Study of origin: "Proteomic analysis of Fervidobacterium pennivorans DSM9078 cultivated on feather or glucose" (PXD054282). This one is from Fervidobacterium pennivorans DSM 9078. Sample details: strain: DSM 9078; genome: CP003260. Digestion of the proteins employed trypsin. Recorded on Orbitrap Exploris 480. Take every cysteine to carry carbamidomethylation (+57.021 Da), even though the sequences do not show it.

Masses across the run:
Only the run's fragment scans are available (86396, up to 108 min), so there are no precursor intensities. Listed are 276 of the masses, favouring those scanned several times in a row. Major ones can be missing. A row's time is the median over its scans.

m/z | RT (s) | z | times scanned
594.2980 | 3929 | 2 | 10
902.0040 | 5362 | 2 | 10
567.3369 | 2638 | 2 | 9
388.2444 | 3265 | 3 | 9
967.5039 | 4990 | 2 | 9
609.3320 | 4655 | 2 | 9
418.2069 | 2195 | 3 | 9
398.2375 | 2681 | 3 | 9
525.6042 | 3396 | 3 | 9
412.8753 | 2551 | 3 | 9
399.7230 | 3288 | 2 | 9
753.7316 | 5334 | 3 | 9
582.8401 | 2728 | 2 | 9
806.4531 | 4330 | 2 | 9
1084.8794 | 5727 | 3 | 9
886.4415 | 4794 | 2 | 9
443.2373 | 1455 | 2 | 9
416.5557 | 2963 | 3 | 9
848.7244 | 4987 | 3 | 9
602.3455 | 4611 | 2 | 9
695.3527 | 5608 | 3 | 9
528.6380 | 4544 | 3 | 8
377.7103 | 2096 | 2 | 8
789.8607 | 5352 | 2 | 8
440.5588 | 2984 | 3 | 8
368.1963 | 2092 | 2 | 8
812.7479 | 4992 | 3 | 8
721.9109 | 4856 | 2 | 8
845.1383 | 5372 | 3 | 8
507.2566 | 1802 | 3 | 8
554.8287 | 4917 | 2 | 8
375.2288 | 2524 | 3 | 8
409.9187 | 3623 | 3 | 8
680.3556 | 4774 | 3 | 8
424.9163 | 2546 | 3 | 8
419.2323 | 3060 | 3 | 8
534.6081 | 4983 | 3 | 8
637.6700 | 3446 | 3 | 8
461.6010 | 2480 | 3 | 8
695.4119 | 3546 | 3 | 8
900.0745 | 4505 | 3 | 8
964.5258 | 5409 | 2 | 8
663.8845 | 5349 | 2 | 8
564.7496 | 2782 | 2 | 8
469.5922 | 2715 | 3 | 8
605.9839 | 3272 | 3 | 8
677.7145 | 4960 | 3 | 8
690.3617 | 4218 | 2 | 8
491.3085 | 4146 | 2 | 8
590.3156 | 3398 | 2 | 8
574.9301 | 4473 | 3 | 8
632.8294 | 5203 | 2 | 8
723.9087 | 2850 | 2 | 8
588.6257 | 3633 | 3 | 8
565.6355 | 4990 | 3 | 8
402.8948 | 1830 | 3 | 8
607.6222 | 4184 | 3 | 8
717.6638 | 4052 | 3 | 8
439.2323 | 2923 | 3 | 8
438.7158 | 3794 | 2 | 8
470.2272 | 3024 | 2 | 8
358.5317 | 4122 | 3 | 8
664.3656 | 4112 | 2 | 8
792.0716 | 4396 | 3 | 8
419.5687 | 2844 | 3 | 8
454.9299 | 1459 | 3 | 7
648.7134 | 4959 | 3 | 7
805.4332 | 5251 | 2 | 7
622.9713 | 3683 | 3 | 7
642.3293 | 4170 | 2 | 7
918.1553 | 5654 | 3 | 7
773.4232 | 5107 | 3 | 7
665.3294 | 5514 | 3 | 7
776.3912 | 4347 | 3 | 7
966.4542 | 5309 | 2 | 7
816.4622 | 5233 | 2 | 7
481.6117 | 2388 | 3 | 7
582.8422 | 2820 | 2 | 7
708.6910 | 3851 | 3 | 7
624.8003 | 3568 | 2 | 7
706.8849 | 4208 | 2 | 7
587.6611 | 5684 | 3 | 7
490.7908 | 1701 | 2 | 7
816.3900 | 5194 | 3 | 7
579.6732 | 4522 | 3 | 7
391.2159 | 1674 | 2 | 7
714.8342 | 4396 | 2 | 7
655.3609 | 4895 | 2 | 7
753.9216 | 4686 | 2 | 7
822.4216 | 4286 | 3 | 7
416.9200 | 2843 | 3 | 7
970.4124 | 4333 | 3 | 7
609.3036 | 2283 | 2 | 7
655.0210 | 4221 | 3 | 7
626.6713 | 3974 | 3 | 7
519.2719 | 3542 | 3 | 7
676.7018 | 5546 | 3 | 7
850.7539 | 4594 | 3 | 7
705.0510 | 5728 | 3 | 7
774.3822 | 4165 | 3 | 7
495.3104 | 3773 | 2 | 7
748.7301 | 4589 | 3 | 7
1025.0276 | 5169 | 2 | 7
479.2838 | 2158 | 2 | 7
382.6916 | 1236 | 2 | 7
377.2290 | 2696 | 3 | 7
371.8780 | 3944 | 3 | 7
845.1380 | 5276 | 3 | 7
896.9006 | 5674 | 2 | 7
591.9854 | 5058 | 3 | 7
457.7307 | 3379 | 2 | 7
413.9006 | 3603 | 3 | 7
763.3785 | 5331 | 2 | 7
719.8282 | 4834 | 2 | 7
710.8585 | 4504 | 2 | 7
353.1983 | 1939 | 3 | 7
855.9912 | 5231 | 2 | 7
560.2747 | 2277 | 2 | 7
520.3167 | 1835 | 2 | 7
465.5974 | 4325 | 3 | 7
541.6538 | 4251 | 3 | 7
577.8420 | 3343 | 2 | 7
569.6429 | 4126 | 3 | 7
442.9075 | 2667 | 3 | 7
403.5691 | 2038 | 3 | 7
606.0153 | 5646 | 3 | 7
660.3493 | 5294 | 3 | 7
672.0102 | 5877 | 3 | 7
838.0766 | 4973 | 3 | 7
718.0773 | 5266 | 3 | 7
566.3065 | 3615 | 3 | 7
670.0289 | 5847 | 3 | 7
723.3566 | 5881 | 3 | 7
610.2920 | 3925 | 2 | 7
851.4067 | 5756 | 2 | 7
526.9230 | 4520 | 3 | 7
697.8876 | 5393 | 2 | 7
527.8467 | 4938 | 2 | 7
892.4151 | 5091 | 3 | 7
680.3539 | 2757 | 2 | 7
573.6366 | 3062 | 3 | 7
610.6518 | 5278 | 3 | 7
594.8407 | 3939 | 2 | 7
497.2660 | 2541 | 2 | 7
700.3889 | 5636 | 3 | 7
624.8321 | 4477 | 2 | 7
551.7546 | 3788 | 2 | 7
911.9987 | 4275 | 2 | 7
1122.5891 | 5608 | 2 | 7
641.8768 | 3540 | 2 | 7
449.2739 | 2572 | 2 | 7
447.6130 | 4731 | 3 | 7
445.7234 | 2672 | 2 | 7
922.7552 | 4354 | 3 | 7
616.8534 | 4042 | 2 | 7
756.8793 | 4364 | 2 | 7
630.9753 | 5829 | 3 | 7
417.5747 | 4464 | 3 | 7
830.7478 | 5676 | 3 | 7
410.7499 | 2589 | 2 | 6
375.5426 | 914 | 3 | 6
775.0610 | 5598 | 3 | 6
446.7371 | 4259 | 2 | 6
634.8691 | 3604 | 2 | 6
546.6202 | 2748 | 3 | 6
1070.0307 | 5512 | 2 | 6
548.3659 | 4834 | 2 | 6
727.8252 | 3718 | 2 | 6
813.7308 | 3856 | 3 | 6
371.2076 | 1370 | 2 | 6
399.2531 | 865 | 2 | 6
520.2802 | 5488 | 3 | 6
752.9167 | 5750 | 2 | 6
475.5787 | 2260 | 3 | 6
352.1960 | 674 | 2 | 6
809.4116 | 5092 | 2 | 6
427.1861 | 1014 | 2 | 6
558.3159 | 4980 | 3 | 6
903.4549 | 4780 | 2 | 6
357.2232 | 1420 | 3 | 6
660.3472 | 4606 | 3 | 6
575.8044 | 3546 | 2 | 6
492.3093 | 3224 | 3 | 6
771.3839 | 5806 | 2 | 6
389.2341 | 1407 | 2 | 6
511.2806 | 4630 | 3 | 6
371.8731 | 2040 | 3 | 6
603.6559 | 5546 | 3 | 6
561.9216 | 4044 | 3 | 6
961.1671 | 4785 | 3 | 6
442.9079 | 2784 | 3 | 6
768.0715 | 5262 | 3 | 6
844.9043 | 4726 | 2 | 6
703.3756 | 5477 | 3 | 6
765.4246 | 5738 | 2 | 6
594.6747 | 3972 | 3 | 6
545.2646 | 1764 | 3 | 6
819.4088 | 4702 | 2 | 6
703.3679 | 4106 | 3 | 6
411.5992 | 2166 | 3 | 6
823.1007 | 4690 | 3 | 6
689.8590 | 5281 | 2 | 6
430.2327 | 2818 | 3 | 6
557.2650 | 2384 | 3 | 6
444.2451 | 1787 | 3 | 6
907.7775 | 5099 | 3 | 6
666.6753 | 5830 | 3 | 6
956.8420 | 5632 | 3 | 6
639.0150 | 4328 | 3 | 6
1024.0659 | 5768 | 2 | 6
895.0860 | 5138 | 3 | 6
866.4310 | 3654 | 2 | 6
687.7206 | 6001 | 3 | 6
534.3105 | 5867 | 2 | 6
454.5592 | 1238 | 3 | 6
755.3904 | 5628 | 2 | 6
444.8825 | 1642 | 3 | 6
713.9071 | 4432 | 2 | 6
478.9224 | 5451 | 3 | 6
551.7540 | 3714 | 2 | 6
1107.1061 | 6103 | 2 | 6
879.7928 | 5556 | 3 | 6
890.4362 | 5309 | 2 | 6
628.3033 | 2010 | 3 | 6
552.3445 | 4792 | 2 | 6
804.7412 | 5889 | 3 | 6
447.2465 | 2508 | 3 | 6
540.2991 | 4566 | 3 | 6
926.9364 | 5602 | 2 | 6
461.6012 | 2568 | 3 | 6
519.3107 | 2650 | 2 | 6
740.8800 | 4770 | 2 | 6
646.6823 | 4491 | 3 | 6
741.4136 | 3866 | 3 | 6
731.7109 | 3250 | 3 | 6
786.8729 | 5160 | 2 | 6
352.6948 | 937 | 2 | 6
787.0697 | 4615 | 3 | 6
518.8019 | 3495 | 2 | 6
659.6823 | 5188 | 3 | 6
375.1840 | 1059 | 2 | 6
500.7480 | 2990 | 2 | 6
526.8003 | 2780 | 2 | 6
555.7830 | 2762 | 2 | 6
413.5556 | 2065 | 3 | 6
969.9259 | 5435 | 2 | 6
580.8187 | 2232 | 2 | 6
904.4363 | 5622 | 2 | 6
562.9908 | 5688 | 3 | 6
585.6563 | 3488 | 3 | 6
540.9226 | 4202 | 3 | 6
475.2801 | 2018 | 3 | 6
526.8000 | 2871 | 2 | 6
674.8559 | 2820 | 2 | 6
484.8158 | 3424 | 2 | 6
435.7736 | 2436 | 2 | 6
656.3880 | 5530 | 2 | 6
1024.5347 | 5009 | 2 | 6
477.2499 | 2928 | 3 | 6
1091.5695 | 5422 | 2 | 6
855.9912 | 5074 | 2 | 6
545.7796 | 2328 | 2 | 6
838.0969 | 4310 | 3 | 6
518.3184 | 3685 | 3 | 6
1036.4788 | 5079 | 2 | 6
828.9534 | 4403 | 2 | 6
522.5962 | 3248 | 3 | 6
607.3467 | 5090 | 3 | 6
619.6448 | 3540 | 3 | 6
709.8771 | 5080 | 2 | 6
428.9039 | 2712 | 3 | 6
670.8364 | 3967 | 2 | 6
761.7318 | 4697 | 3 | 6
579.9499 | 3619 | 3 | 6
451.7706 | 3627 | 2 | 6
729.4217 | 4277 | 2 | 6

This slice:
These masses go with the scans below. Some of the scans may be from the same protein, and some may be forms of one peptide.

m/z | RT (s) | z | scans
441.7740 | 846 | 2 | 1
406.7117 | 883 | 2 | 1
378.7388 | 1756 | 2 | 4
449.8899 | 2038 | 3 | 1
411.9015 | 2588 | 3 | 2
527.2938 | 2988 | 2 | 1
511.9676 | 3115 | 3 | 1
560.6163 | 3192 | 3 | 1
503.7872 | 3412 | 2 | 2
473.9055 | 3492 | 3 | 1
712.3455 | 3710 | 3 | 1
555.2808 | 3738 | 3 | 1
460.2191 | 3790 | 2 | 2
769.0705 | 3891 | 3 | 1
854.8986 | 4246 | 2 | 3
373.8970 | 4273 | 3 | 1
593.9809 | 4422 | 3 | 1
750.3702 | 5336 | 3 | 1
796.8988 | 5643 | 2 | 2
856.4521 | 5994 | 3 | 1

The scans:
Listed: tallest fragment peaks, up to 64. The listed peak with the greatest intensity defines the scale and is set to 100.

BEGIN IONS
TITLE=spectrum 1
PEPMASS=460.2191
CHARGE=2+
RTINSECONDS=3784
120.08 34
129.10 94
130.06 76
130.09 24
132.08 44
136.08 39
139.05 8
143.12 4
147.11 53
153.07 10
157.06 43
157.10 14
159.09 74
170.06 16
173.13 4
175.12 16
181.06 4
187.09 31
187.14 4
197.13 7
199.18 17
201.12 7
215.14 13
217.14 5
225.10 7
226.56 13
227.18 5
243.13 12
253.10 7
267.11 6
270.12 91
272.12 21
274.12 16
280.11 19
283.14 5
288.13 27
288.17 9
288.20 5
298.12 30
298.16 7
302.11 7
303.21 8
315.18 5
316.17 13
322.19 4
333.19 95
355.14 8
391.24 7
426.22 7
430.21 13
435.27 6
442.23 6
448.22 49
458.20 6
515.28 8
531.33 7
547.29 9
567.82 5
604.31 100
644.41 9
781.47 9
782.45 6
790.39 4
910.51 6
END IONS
Candidate: EWGVDWK
Match probability: 98%
Source protein: Cysteine--tRNA ligase (cysS, H9UAR3)
Assignments: 147.11 (y1), 333.19 (y2), 448.22 (y3), 547.29 (y4), 604.31 (y5), 790.39 (y6), 129.10 (y1-H2O), 130.09 (y1-NH3), 315.18 (y2-H2O), 316.17 (y2-NH3), 430.21 (y3-H2O), 298.12 (b2-H2O), 355.14 (b3-H2O), 288.13 (a2), 272.12 (int(GVD)), 458.20 (int(WGVD)), 159.09 (immonium W)

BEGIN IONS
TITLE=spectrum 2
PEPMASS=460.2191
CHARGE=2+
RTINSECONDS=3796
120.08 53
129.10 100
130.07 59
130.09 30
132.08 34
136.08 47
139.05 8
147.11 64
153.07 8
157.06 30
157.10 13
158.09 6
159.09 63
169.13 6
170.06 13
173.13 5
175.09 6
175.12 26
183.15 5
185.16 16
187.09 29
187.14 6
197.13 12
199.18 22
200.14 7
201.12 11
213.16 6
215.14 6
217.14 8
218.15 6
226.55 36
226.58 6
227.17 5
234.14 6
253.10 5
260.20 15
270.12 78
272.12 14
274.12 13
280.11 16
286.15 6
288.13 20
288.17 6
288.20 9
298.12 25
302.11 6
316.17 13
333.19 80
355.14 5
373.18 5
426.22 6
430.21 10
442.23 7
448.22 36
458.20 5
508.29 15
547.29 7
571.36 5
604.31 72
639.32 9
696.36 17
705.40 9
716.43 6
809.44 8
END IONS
Same precursor as scan 1 and at about the same time. The peaks in common include scan 1's y1, y2, y3, y4 and y5.
Candidate: EWGVDWK
Match probability: 95%
Source protein: Cysteine--tRNA ligase (cysS, H9UAR3)
Assignments: 147.11 (y1), 333.19 (y2), 448.22 (y3), 547.29 (y4), 604.31 (y5), 129.10 (y1-H2O), 130.09 (y1-NH3), 316.17 (y2-NH3), 430.21 (y3-H2O), 298.12 (b2-H2O), 355.14 (b3-H2O), 288.13 (a2), 272.12 (int(GVD)), 458.20 (int(WGVD)), 159.09 (immonium W)

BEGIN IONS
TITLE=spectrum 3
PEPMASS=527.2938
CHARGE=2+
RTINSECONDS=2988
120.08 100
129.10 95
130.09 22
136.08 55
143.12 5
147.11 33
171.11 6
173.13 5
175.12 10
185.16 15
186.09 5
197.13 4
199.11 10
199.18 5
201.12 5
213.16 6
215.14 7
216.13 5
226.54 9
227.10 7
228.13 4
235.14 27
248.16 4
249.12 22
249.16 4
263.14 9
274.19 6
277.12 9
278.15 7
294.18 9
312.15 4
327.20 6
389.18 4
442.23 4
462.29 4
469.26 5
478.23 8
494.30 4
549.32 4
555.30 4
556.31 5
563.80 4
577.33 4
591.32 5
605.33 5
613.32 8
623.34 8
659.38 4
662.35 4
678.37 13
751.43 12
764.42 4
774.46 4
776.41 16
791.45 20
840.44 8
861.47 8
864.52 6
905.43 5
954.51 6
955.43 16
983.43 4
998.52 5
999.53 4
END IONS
Candidate: VYITDTLTK
Match probability: 99%
Source protein: Cysteine--tRNA ligase (cysS, H9UAR3)
Assignments: 147.11 (y1), 248.16 (y2), 462.29 (y4), 678.37 (y6), 791.45 (y7), 954.51 (y8), 263.14 (b2), 129.10 (y1-H2O), 130.09 (y1-NH3), 235.14 (a2), 136.08 (immonium Y)

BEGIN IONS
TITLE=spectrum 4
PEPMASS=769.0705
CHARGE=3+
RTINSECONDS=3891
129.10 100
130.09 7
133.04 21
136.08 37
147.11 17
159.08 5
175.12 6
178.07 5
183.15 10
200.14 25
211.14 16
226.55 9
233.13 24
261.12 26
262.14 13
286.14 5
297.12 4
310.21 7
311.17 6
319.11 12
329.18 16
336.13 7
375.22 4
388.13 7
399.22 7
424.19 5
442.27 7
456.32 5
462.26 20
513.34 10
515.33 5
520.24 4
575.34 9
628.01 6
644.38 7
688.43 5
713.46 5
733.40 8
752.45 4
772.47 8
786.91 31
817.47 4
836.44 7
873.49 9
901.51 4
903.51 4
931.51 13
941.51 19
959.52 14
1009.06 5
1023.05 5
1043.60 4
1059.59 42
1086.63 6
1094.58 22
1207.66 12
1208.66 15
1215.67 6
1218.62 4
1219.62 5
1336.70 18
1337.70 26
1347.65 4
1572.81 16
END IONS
Candidate: YPYPLVPKEDAEMKELVQR
Match probability: 99%
Source protein: Cysteine--tRNA ligase (cysS, H9UAR3)
Assignments: 175.12 (y1), 515.33 (y4), 644.38 (y5), 772.47 (y6), 903.51 (y7), 1218.62 (y10), 1347.65 (y11), 1572.81 (y13), 786.91 (y13 2+), 836.44 (y14 2+), 941.51 (y16 2+), 628.01 (y16 3+), 1023.05 (y17 2+), 261.12 (b2), 424.19 (b3), 733.40 (b6), 233.13 (a2), 310.21 (int(PLV)), 136.08 (immonium Y), 1219.62 (y10 iso1)

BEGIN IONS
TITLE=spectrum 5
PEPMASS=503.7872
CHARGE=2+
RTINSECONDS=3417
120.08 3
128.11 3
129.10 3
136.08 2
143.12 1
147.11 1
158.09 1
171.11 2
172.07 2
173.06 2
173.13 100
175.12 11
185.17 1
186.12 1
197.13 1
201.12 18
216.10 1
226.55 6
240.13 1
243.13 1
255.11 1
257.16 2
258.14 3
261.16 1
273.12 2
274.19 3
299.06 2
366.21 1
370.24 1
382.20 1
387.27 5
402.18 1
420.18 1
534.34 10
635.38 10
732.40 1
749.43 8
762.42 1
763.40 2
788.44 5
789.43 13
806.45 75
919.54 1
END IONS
Candidate: SLGNTFLVR
Match probability: 99%
Source protein: Cysteine--tRNA ligase (cysS, H9UAR3)
Assignments: 175.12 (y1), 274.19 (y2), 387.27 (y3), 534.34 (y4), 635.38 (y5), 749.43 (y6), 806.45 (y7), 919.54 (y8), 201.12 (b2), 258.14 (b3), 158.09 (y1-NH3), 257.16 (y2-NH3), 370.24 (y3-NH3), 732.40 (y6-NH3), 366.21 (y6-H2O 2+), 788.44 (y7-H2O), 789.43 (y7-NH3), 240.13 (b3-H2O), 173.13 (a2), 143.12 (int(LG-CO)), 171.11 (int(LG)), 172.07 (int(GN)), 216.10 (int(NT)), 255.11 (int(GNT-H2O)), 261.16 (int(FL)), 273.12 (int(GNT)), 120.08 (immonium F)

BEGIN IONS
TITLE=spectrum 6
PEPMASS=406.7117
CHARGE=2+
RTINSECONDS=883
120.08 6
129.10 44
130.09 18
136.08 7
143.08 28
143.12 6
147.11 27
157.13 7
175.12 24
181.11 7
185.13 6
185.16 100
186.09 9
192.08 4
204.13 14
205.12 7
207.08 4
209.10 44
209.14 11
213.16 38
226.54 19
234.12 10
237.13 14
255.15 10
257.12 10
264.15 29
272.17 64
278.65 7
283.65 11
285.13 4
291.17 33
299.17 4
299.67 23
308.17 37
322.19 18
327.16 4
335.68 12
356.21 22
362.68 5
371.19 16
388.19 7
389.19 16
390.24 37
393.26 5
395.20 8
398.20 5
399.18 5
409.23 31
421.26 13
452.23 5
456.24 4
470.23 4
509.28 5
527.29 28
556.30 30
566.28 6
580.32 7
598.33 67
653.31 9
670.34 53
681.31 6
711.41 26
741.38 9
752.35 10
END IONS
Candidate: AANFHPR
Match probability: 99%
Source protein: Cysteine--tRNA ligase (cysS, H9UAR3)
Assignments: 175.12 (y1), 272.17 (y2), 409.23 (y3), 556.30 (y4), 278.65 (y4 2+), 670.34 (y5), 335.68 (y5 2+), 741.38 (y6), 371.19 (y6 2+), 143.08 (b2), 257.12 (b3), 255.15 (y2-NH3), 653.31 (y5-NH3), 327.16 (y5-NH3 2+), 362.68 (y6-NH3 2+), 398.20 (parent-NH3 2+), 120.08 (immonium F)
Probable co-eluting peptide: VLAHVSGK, 2+, precursor 405.75. Ions: 147.11 (y1), 204.13 (y2), 213.16 (b2), 291.17 (y3), 390.24 (y4), 421.26 (b4), 527.29 (y5), 598.33 (y6), 711.41 (y7)

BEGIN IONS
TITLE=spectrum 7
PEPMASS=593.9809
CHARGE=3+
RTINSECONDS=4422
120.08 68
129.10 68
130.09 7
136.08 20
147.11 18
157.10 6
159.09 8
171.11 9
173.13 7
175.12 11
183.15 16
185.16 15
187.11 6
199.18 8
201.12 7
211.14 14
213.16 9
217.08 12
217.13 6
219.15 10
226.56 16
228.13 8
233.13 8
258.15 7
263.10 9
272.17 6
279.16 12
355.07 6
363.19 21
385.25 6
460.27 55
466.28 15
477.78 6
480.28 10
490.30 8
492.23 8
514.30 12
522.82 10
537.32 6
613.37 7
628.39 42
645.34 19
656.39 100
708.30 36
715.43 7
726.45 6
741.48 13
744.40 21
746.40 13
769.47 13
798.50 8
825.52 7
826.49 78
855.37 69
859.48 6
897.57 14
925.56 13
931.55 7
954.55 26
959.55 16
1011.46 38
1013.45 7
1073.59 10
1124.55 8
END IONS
Candidate: RVFGPVLGVFDTESEK
Match probability: 99%
Source protein: Cysteine--tRNA ligase (cysS, H9UAR3)
Assignments: 147.11 (y1), 363.19 (y3), 492.23 (y4), 708.30 (y6), 855.37 (y7), 1011.46 (y9), 1124.55 (y10), 460.27 (b4), 279.16 (b5 2+), 656.39 (b6), 769.47 (b7), 826.49 (b8), 925.56 (b9), 129.10 (y1-H2O), 130.09 (y1-NH3), 258.15 (y2-H2O), 120.08 (b2-NH3 2+), 628.39 (a6), 741.48 (a7), 798.50 (a8), 897.57 (a9), 157.10 (int(GV)), 171.11 (int(LG)), 217.08 (int(DT)), 263.10 (int(FD)), 613.37 (int(PVLGVF))
Probable co-eluting peptide: VILKGQSVPLVMELPR, 3+, precursor 593.69. Ions: 175.12 (y1), 213.16 (b2), 272.17 (y2), 514.30 (y4), 645.34 (y5), 726.45 (b7), 744.40 (y6)

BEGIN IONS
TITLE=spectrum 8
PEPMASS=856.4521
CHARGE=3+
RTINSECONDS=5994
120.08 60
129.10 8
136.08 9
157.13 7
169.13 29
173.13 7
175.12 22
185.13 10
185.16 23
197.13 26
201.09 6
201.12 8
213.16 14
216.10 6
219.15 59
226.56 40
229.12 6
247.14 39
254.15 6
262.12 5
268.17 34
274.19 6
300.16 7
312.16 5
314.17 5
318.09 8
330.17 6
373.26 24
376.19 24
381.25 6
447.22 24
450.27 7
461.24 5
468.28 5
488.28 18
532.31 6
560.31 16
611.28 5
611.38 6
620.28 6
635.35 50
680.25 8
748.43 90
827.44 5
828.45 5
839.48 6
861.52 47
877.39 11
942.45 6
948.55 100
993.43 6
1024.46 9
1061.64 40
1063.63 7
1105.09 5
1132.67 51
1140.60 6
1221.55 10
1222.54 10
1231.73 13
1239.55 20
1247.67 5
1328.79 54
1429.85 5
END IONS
Candidate: FVEALSDDFNTPVALSIIFDVVR
Match probability: 99%
Source protein: Cysteine--tRNA ligase (cysS, H9UAR3)
Assignments: 175.12 (y1), 274.19 (y2), 373.26 (y3), 488.28 (y4), 635.35 (y5), 748.43 (y6), 861.52 (y7), 948.55 (y8), 1061.64 (y9), 1132.67 (y10), 1231.73 (y11), 1328.79 (y12), 1429.85 (y13), 247.14 (b2), 376.19 (b3), 447.22 (b4), 560.31 (b5), 877.39 (b8), 1024.46 (b9), 1239.55 (b11), 1221.55 (b11-H2O), 219.15 (a2), 532.31 (a5), 157.13 (int(AL-CO)), 169.13 (int(PV-CO)), 173.13 (int(LS-CO)), 185.13 (int(AL)), 197.13 (int(PV)), 201.09 (int(EA)), 201.12 (int(LS)), 216.10 (int(NT)), 229.12 (int(VE)), 262.12 (int(FN)), 268.17 (int(PVA)), 300.16 (int(VEA)), 314.17 (int(EAL)), 318.09 (int(SDD)), 381.25 (int(PVAL)), 461.24 (int(FDVV)), 468.28 (int(PVALS)), 120.08 (immonium F), 1222.54 (b11-H2O iso1)

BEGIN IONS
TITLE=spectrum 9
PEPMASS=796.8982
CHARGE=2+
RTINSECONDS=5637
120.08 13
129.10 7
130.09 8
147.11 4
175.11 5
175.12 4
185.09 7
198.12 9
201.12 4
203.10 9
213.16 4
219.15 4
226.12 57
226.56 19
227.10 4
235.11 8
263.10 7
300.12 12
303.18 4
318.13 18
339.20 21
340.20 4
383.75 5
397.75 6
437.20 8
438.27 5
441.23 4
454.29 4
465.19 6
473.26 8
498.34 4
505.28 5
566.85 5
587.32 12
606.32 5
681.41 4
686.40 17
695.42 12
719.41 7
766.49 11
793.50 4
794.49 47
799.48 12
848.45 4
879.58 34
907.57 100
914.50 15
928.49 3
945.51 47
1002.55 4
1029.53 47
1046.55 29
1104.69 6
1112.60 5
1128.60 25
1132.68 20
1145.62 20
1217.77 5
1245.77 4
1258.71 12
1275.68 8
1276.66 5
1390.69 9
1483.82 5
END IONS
Candidate: TTDFVDDIVNAVQR
Match probability: 99%
Source protein: Cysteine--tRNA ligase (cysS, H9UAR3)
Assignments: 175.12 (y1), 303.18 (y2), 587.32 (y5), 686.40 (y6), 799.48 (y7), 914.50 (y8), 1029.53 (y9), 1128.60 (y10), 1275.68 (y11), 1390.69 (y12), 203.10 (b2), 318.13 (b3), 465.19 (b4), 185.09 (b2-H2O), 300.12 (b3-H2O), 175.11 (a2), 437.20 (a4), 120.08 (immonium F)
Probable co-eluting peptide: IGTRAPVVLPQIVTPELTNMLK, 3+, precursor 797.47. Ions: 147.11 (y1), 505.28 (y4), 606.32 (y5), 695.42 (b7), 719.41 (y6), 794.49 (b8), 848.45 (y7), 907.57 (b9), 945.51 (y8), 1046.55 (y9), 1132.68 (b11), 1145.62 (y10), 1245.77 (b12), 1258.71 (y11), 1483.82 (y13)

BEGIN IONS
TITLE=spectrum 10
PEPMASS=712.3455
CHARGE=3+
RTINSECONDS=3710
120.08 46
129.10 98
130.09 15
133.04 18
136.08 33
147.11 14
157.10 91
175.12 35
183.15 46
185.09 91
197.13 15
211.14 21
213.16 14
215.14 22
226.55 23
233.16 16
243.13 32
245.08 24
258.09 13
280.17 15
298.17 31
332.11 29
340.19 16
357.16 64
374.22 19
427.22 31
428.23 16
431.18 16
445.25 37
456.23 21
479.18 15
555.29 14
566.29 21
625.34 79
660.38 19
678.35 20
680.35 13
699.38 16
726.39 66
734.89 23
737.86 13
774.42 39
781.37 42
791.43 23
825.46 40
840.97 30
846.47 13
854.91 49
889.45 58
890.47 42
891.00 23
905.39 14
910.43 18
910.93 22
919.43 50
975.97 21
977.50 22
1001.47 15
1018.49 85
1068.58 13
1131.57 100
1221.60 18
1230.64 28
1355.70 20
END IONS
Candidate: SPIEFSDEVLEDNSKAAQR
Match probability: 99%
Source protein: Cysteine--tRNA ligase (cysS, H9UAR3)
Assignments: 175.12 (y1), 374.22 (y3), 445.25 (y4), 660.38 (y6), 774.42 (y7), 889.45 (y8), 1018.49 (y9), 1131.57 (y10), 566.29 (y10 2+), 1230.64 (y11), 680.35 (y12 2+), 737.86 (y13 2+), 781.37 (y14 2+), 854.91 (y15 2+), 919.43 (y16 2+), 975.97 (y17 2+), 185.09 (b2), 298.17 (b3), 427.22 (b4), 905.39 (b8), 428.23 (y4-NH3), 1001.47 (y9-NH3), 910.43 (y16-H2O 2+), 280.17 (b3-H2O), 157.10 (a2), 183.15 (int(PI-CO)), 211.14 (int(PI)), 213.16 (int(VL)), 215.14 (int(IE-CO)), 243.13 (int(IE)), 245.08 (int(DE)), 332.11 (int(SDE)), 340.19 (int(PIE)), 431.18 (int(SDEV)), 479.18 (int(EFSD)), 120.08 (immonium F), 910.93 (y16-H2O 2+ iso1)
Probable co-eluting peptide: CPVVVLIGTEDKVTPPQGAR, 3+, precursor 712.72. Ions: 258.09 (b2), 357.16 (b3), 456.23 (b4), 555.29 (b5), 625.34 (y6), 726.39 (y7), 825.46 (y8), 1068.58 (y10), 1355.70 (y13)

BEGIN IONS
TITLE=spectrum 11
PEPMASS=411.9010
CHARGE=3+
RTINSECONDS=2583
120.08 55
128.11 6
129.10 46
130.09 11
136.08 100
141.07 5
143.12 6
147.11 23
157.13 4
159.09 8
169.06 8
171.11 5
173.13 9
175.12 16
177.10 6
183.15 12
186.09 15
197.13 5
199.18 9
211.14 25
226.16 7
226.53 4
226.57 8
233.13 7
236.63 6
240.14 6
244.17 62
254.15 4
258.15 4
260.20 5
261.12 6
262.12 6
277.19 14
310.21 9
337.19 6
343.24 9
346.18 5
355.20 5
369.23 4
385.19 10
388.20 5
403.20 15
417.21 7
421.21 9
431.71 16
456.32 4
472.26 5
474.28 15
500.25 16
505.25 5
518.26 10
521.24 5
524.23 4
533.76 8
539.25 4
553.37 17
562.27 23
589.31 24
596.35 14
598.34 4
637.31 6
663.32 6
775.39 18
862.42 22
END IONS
Candidate: EKYPYPLVPK
Match probability: 99%
Source protein: Cysteine--tRNA ligase (cysS, H9UAR3)
Assignments: 147.11 (y1), 244.17 (y2), 343.24 (y3), 456.32 (y4), 553.37 (y5), 277.19 (y5 2+), 258.15 (b2), 421.21 (b3), 518.26 (b4), 129.10 (y1-H2O), 130.09 (y1-NH3), 226.16 (y2-H2O), 240.14 (b2-H2O), 403.20 (b3-H2O), 500.25 (b4-H2O), 663.32 (b5-H2O), 310.21 (int(PLV)), 521.24 (int(YPYP)), 136.08 (immonium Y)
Probable co-eluting peptide: LGGFSWDKNGR, 3+, precursor 412.88. Ions: 171.11 (b2), 175.12 (y1), 346.18 (y3), 474.28 (y4), 589.31 (y5), 775.39 (y6), 862.42 (y7)

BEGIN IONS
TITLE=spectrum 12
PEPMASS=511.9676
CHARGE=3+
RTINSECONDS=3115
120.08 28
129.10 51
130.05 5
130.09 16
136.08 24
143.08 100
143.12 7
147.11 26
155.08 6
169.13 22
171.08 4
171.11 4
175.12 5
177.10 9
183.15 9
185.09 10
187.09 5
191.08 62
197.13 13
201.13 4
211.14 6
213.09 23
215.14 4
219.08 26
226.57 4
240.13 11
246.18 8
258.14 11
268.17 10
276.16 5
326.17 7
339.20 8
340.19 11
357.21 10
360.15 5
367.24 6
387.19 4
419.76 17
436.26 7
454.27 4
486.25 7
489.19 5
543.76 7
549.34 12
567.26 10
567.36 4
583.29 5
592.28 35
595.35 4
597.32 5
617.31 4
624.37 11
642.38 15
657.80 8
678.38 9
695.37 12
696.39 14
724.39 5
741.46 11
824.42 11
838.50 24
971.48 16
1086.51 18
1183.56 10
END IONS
Candidate: EKVPLEPVEPGIVK
Match probability: 99%
Source protein: Cysteine--tRNA ligase (cysS, H9UAR3)
Assignments: 147.11 (y1), 246.18 (y2), 642.38 (y6), 741.46 (y7), 838.50 (y8), 419.76 (y8 2+), 258.14 (b2), 357.21 (b3), 454.27 (b4), 696.39 (b6), 129.10 (y1-H2O), 130.09 (y1-NH3), 624.37 (y6-H2O), 240.13 (b2-H2O), 339.20 (b3-H2O), 340.19 (b3-NH3), 436.26 (b4-H2O), 549.34 (b5-H2O), 678.38 (b6-H2O), 268.17 (int(PGI)), 326.17 (int(EPV)), 367.24 (int(PGIV))
Probable co-eluting peptide: SMMPDFEKYQEK, 3+, precursor 511.56. Ions: 219.08 (b2), 276.16 (y2), 695.37 (y5), 824.42 (y6), 971.48 (y7), 1086.51 (y8), 1183.56 (y9)

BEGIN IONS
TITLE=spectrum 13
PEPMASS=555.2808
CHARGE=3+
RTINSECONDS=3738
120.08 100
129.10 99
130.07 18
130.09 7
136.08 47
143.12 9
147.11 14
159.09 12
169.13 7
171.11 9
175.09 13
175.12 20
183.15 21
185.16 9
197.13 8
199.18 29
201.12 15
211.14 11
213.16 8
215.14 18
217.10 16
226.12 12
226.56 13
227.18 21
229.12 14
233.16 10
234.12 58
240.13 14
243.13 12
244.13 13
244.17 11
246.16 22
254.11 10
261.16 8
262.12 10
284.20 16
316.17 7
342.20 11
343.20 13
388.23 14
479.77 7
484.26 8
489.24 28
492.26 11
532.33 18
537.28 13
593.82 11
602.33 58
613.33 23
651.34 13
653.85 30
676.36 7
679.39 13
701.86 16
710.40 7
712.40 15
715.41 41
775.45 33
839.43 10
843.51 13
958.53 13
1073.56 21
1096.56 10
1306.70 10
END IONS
Candidate: NFTDIDDKIINEAR
Match probability: 99%
Source protein: Cysteine--tRNA ligase (cysS, H9UAR3)
Assignments: 175.12 (y1), 246.16 (y2), 489.24 (y4), 602.33 (y5), 715.41 (y6), 843.51 (y7), 958.53 (y8), 479.77 (y8 2+), 1073.56 (y9), 537.28 (y9 2+), 593.82 (y10 2+), 651.34 (y11 2+), 701.86 (y12 2+), 262.12 (b2), 234.12 (a2), 120.08 (immonium F)

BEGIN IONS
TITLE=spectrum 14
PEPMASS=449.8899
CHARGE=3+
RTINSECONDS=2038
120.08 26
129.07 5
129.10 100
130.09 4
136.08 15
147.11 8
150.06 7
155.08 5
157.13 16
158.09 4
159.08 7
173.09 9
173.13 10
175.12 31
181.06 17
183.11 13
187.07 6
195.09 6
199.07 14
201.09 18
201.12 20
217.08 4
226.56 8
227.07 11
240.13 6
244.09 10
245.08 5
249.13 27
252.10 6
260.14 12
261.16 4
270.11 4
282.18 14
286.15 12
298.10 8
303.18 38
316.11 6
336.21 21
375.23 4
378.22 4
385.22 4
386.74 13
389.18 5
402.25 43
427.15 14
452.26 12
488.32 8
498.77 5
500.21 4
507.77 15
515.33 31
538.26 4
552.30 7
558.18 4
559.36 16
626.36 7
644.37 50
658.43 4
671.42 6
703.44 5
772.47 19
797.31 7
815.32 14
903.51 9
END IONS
Against scan 4, the neutral mass is about 957.54 Da lighter. The peaks in common include that scan's y1, y4, y5, y6 and y7.
Candidate: EDAEMKELVQR
Match probability: 99%
Source protein: Cysteine--tRNA ligase (cysS, H9UAR3)
Assignments: 175.12 (y1), 303.18 (y2), 402.25 (y3), 515.33 (y4), 644.37 (y5), 772.47 (y6), 386.74 (y6 2+), 903.51 (y7), 452.26 (y7 2+), 552.30 (y9 2+), 245.08 (b2), 316.11 (b3), 158.09 (y1-NH3), 286.15 (y2-NH3), 385.22 (y3-NH3), 626.36 (y5-H2O), 378.22 (y6-NH3 2+), 507.77 (y8-H2O 2+), 227.07 (b2-H2O), 298.10 (b3-H2O), 427.15 (b4-H2O), 558.18 (b5-H2O), 815.32 (b7-H2O), 217.08 (a2), 159.08 (int(DA-CO)), 173.09 (int(AE-CO)), 187.07 (int(DA)), 201.09 (int(AE)), 260.14 (int(MK)), 389.18 (int(EMK))

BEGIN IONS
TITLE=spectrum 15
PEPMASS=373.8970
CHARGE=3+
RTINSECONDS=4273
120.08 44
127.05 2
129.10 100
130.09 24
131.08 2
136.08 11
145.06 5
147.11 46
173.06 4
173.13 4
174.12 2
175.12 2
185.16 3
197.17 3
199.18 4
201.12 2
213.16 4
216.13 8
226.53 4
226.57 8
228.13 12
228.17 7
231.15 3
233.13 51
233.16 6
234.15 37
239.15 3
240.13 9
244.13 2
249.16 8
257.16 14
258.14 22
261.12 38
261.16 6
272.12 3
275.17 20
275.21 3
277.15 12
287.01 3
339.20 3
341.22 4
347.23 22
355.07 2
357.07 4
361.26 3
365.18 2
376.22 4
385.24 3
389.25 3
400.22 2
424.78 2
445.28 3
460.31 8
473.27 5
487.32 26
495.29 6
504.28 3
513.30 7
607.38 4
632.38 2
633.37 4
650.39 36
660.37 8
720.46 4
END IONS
Candidate: DGVKLFLLSK
Match probability: 99%
Source protein: Cysteine--tRNA ligase (cysS, H9UAR3)
Assignments: 147.11 (y1), 234.15 (y2), 347.23 (y3), 174.12 (y3 2+), 460.31 (y4), 607.38 (y5), 720.46 (y6), 424.78 (y7 2+), 173.06 (b2), 272.12 (b3), 400.22 (b4), 513.30 (b5), 660.37 (b6), 129.10 (y1-H2O), 130.09 (y1-NH3), 216.13 (y2-H2O), 495.29 (b5-H2O), 145.06 (a2), 244.13 (a3), 632.38 (a6), 389.25 (int(KLF)), 120.08 (immonium F)

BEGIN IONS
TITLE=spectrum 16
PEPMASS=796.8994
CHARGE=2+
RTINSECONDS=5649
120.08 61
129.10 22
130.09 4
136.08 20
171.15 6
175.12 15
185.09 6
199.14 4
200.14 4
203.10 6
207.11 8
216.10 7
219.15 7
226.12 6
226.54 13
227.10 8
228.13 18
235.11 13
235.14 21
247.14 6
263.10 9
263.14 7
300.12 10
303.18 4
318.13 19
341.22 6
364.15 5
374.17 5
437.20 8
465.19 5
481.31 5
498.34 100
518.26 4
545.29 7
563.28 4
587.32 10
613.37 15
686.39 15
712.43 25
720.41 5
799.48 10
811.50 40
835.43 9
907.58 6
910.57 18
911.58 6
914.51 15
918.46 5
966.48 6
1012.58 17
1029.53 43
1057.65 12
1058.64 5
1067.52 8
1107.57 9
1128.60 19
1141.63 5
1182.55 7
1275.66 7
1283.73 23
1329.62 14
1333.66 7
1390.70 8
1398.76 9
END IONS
Same precursor as scan 9 and at about the same time. Recurring here: that scan's y5, y6, y7, y8, y9, y10, y11 and y12.
Candidate: TTDFVDDIVNAVQR
Match probability: 99%
Source protein: Cysteine--tRNA ligase (cysS, H9UAR3)
Assignments: 175.12 (y1), 303.18 (y2), 587.32 (y5), 686.39 (y6), 799.48 (y7), 914.51 (y8), 1029.53 (y9), 1128.60 (y10), 1275.66 (y11), 1390.70 (y12), 203.10 (b2), 318.13 (b3), 465.19 (b4), 185.09 (b2-H2O), 300.12 (b3-H2O), 437.20 (a4), 364.15 (int(TDF)), 120.08 (immonium F)
Probable co-eluting peptide: YVFDTMDMTSIIR, 2+, precursor 796.38. Ions: 263.14 (b2), 720.41 (y6), 835.43 (y7), 966.48 (y8), 1067.52 (y9), 1182.55 (y10), 1329.62 (y11)

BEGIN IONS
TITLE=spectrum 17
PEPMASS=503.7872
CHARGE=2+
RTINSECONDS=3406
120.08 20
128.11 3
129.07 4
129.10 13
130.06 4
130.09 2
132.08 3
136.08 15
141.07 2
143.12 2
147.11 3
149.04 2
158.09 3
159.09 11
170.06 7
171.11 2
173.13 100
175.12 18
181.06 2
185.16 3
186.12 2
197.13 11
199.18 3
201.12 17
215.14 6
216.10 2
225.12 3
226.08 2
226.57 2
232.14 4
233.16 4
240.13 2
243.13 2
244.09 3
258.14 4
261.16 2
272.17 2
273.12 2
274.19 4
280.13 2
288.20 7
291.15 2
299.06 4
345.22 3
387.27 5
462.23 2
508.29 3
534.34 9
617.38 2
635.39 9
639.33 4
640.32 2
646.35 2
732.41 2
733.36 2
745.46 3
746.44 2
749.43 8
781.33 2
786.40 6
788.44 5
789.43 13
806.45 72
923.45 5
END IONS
Same precursor as scan 5 and at about the same time. Shared peaks include scan 5's b3, y1, y2, y3, y4, y5, y6 and y7.
Candidate: SLGNTFLVR
Match probability: 99%
Source protein: Cysteine--tRNA ligase (cysS, H9UAR3)
Assignments: 175.12 (y1), 274.19 (y2), 387.27 (y3), 534.34 (y4), 635.39 (y5), 749.43 (y6), 806.45 (y7), 201.12 (b2), 258.14 (b3), 158.09 (y1-NH3), 617.38 (y5-H2O), 788.44 (y7-H2O), 789.43 (y7-NH3), 240.13 (b3-H2O), 173.13 (a2), 143.12 (int(LG-CO)), 171.11 (int(LG)), 216.10 (int(NT)), 233.16 (int(FL-CO)), 261.16 (int(FL)), 273.12 (int(GNT)), 120.08 (immonium F)

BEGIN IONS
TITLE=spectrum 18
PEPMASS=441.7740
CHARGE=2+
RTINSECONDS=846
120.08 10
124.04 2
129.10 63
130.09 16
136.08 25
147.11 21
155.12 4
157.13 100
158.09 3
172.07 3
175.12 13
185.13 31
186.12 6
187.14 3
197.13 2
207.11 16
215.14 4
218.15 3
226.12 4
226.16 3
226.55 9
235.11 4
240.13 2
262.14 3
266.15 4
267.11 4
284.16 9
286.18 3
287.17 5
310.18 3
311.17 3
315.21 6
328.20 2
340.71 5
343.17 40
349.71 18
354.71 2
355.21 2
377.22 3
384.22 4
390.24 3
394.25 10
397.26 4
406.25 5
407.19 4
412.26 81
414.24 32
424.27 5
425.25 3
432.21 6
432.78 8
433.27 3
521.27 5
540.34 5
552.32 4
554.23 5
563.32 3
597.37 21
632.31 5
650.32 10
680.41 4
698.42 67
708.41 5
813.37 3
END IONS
Candidate: ALTGKPPAK
Match probability: 99%
Source protein: Cysteine--tRNA ligase (cysS, H9UAR3)
Assignments: 147.11 (y1), 218.15 (y2), 412.26 (y4), 597.37 (y6), 698.42 (y7), 349.71 (y7 2+), 406.25 (y8 2+), 185.13 (b2), 286.18 (b3), 129.10 (y1-H2O), 130.09 (y1-NH3), 394.25 (y4-H2O), 680.41 (y7-H2O), 340.71 (y7-H2O 2+), 157.13 (a2), 186.12 (int(GK)), 187.14 (int(LT-CO)), 197.13 (int(LT-H2O)), 215.14 (int(LT)), 226.16 (int(KP)), 266.15 (int(PPA)), 287.17 (int(TGK)), 384.22 (int(TGKP))

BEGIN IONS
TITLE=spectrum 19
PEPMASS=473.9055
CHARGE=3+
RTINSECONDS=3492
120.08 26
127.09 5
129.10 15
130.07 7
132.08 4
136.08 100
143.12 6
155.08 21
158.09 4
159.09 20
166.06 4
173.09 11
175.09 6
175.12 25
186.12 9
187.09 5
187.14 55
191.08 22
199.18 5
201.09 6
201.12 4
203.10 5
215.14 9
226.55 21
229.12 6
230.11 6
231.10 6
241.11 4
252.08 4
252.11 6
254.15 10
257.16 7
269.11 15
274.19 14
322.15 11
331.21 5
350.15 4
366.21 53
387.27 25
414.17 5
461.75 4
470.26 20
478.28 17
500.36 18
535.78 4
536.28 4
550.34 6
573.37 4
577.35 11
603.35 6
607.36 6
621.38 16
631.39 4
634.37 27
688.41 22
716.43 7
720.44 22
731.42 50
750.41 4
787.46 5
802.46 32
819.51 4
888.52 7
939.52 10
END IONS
Candidate: YWMHNGMIIVR
Match probability: 99%
Source protein: Cysteine--tRNA ligase (cysS, H9UAR3)
Assignments: 175.12 (y1), 274.19 (y2), 387.27 (y3), 500.36 (y4), 631.39 (y5), 688.41 (y6), 802.46 (y7), 939.52 (y8), 470.26 (y8 2+), 535.78 (y9 2+), 350.15 (b2), 158.09 (y1-NH3), 257.16 (y2-NH3), 461.75 (y8-NH3 2+), 322.15 (a2), 136.08 (immonium Y), 159.09 (immonium W), 536.28 (y9 2+ iso1)
Probable co-eluting peptide: TLPGVFVGR, 2+, precursor 473.28. Ions: 215.14 (b2), 331.21 (y3), 478.28 (y4), 577.35 (y5), 634.37 (y6), 731.42 (y7)

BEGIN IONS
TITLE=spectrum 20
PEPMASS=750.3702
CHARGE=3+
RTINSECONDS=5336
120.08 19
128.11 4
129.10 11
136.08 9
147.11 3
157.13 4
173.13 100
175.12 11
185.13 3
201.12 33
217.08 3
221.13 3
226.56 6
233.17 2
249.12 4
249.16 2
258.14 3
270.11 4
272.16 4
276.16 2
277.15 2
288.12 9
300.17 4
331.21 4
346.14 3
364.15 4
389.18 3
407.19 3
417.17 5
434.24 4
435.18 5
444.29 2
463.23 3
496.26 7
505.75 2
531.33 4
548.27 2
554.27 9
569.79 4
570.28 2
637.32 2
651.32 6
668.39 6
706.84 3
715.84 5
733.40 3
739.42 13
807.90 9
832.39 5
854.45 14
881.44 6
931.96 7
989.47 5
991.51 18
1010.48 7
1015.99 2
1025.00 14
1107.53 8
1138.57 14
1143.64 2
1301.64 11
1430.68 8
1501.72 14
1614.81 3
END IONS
Candidate: TVADTFIAEYFHDAHSLGVR
Match probability: 99%
Source protein: Cysteine--tRNA ligase (cysS, H9UAR3)
Assignments: 175.12 (y1), 331.21 (y3), 444.29 (y4), 531.33 (y5), 668.39 (y6), 739.42 (y7), 854.45 (y8), 991.51 (y9), 496.26 (y9 2+), 1138.57 (y10), 569.79 (y10 2+), 1301.64 (y11), 651.32 (y11 2+), 1430.68 (y12), 715.84 (y12 2+), 1501.72 (y13), 1614.81 (y14), 807.90 (y14 2+), 881.44 (y15 2+), 931.96 (y16 2+), 989.47 (y17 2+), 1025.00 (y18 2+), 201.12 (b2), 272.16 (b3), 706.84 (y12-H2O 2+), 1015.99 (y18-H2O 2+), 173.13 (a2), 157.13 (int(IA-CO)), 185.13 (int(IA)), 217.08 (int(DT)), 221.13 (int(TF-CO)), 249.12 (int(TF)), 258.14 (int(SLG)), 270.11 (int(ADT-H2O)), 288.12 (int(ADT)), 346.14 (int(DTF-H2O)), 364.15 (int(DTF)), 120.08 (immonium F), 136.08 (immonium Y)
Probable co-eluting peptide: GKLIVGTEPTFPPFEFVDEK, 3+, precursor 750.73. Ions: 147.11 (y1), 276.16 (y2), 637.32 (y5), 1010.48 (y8), 1107.53 (y9), 1143.64 (b11)

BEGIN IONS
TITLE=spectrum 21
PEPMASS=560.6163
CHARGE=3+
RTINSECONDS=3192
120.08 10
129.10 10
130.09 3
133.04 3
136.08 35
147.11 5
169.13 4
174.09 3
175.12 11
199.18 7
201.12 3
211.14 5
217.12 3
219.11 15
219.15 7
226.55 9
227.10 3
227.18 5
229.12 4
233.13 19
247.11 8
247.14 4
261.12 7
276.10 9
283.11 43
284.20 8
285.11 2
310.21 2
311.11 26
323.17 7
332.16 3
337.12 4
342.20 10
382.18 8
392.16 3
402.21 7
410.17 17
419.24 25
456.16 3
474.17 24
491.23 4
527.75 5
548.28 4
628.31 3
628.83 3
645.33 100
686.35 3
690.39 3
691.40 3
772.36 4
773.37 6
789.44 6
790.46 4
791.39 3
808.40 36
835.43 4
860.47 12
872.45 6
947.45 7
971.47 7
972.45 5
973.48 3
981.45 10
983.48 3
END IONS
Against scan 4, the neutral mass is about 625.36 Da lighter. The peaks in common include scan 4's b2. Moved by the same mass, divided by the ion's charge: that scan's y6 to 147.11 (y1 here), y13 to 947.45 (y8 here), y16 2+ to 628.83 (y11 2+ here).
Candidate: YPYPLVPKEDAEMK
Match probability: 90%
Source protein: Cysteine--tRNA ligase (cysS, H9UAR3)
Assignments: 147.11 (y1), 947.45 (y8), 628.83 (y11 2+), 261.12 (b2), 129.10 (y1-H2O), 130.09 (y1-NH3), 628.31 (b11-H2O 2+), 233.13 (a2), 136.08 (immonium Y)
Probable co-eluting peptide: M(+15.99)YYPEPFR, 2+, precursor 559.75. Ions: 175.12 (y1), 311.11 (b2), 419.24 (y3), 474.17 (b3), 548.28 (y4), 645.33 (y5), 808.40 (y6), 971.47 (y7)

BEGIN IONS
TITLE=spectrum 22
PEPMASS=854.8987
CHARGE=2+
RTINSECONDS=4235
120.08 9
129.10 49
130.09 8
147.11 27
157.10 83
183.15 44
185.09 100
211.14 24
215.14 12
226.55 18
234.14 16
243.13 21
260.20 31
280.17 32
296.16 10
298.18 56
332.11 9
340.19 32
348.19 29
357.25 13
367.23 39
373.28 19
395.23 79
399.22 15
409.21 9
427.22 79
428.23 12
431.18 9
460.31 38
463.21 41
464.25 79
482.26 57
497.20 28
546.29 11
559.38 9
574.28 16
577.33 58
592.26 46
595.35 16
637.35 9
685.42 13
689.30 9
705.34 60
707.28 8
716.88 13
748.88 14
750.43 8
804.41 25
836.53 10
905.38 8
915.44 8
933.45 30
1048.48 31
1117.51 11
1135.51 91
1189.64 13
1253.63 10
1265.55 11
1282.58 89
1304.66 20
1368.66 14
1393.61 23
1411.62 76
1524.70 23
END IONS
Against scan 10, this peptide measures about 426.23 Da lighter. Recurring here: that scan's b2, b3, b4 and b8. Shifted by that mass: scan 10's y6 to 234.14 (y2 here), y7 to 348.19 (y3 here), y8 to 463.21 (y4 here), y9 to 592.26 (y5 here), y10 to 705.34 (y6 here).
Candidate: SPIEFSDEVLEDNSK
Match probability: 99%
Source protein: Cysteine--tRNA ligase (cysS, H9UAR3)
Assignments: 147.11 (y1), 234.14 (y2), 348.19 (y3), 463.21 (y4), 592.26 (y5), 705.34 (y6), 804.41 (y7), 933.45 (y8), 1048.48 (y9), 1135.51 (y10), 1282.58 (y11), 1411.62 (y12), 1524.70 (y13), 185.09 (b2), 298.18 (b3), 427.22 (b4), 574.28 (b5), 905.38 (b8), 129.10 (y1-H2O), 130.09 (y1-NH3), 915.44 (y8-H2O), 1117.51 (y10-H2O), 1265.55 (y11-NH3), 1393.61 (y12-H2O), 280.17 (b3-H2O), 409.21 (b4-H2O), 157.10 (a2), 399.22 (a4), 546.29 (a5), 183.15 (int(PI-CO)), 211.14 (int(PI)), 215.14 (int(IE-CO)), 243.13 (int(IE)), 332.11 (int(SDE)), 340.19 (int(PIE)), 431.18 (int(SDEV)), 120.08 (immonium F)

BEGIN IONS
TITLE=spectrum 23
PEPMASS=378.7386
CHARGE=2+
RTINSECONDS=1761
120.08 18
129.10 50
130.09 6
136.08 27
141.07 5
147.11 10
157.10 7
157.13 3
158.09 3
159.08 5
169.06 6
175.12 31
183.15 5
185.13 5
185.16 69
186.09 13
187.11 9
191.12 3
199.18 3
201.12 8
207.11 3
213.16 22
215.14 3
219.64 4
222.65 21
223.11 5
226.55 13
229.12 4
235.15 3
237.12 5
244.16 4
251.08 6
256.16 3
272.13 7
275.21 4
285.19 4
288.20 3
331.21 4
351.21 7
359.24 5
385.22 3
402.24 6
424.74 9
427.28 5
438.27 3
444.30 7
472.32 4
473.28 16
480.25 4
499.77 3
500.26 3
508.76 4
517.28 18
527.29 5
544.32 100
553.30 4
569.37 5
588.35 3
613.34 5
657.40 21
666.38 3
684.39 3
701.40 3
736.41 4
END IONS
Candidate: VLAALNR
Match probability: 75%
Alternatives: VIAALNR (prob. 25%)
The sequence fits with Ile and with Leu.
Source protein: Cysteine--tRNA ligase (cysS, H9UAR3)
Assignments for the leading candidate: 175.12 (y1), 402.24 (y3), 473.28 (y4), 544.32 (y5), 657.40 (y6), 213.16 (b2), 158.09 (y1-NH3), 272.13 (y2-NH3), 385.22 (y3-NH3), 527.29 (y5-NH3), 185.16 (a2), 157.13 (int(LA-CO)), 185.13 (int(LA)), 256.16 (int(LAA))

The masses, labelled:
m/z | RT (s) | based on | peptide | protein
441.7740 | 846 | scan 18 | ALTGKPPAK | cysS
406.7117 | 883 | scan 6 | AANFHPR | cysS
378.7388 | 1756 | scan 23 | VLAALNR (I or L uncertain) | cysS
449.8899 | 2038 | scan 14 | EDAEMKELVQR | cysS
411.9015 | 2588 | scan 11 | EKYPYPLVPK | cysS
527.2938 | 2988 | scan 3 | VYITDTLTK | cysS
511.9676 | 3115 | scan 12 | EKVPLEPVEPGIVK | cysS
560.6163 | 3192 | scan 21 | YPYPLVPKEDAEMK | cysS
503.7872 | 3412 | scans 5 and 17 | SLGNTFLVR | cysS
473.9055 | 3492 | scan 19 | YWMHNGMIIVR | cysS
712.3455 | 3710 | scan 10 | SPIEFSDEVLEDNSKAAQR | cysS
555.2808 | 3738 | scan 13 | NFTDIDDKIINEAR | cysS
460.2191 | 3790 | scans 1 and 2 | EWGVDWK | cysS
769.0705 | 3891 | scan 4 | YPYPLVPKEDAEMKELVQR | cysS
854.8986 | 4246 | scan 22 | SPIEFSDEVLEDNSK | cysS
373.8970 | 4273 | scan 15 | DGVKLFLLSK | cysS
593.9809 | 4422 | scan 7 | RVFGPVLGVFDTESEK | cysS
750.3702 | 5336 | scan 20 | TVADTFIAEYFHDAHSLGVR | cysS
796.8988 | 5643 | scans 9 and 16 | TTDFVDDIVNAVQR | cysS
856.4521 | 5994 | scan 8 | FVEALSDDFNTPVALSIIFDVVR | cysS

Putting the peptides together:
- Scans 1, 2, 3, 4, 5, 6, 7, 8, 9, 10, 11, 12, 13, 14, 15, 16, 17, 18, 19, 20, 21, 22 and 23: 20 peptides of Cysteine--tRNA ligase (cysS, H9UAR3). These scans cover residues 4-26, 68-129, 246-265, 272-280, 289-298, 302-327, 330-373 and 396-411 of its 476 residues.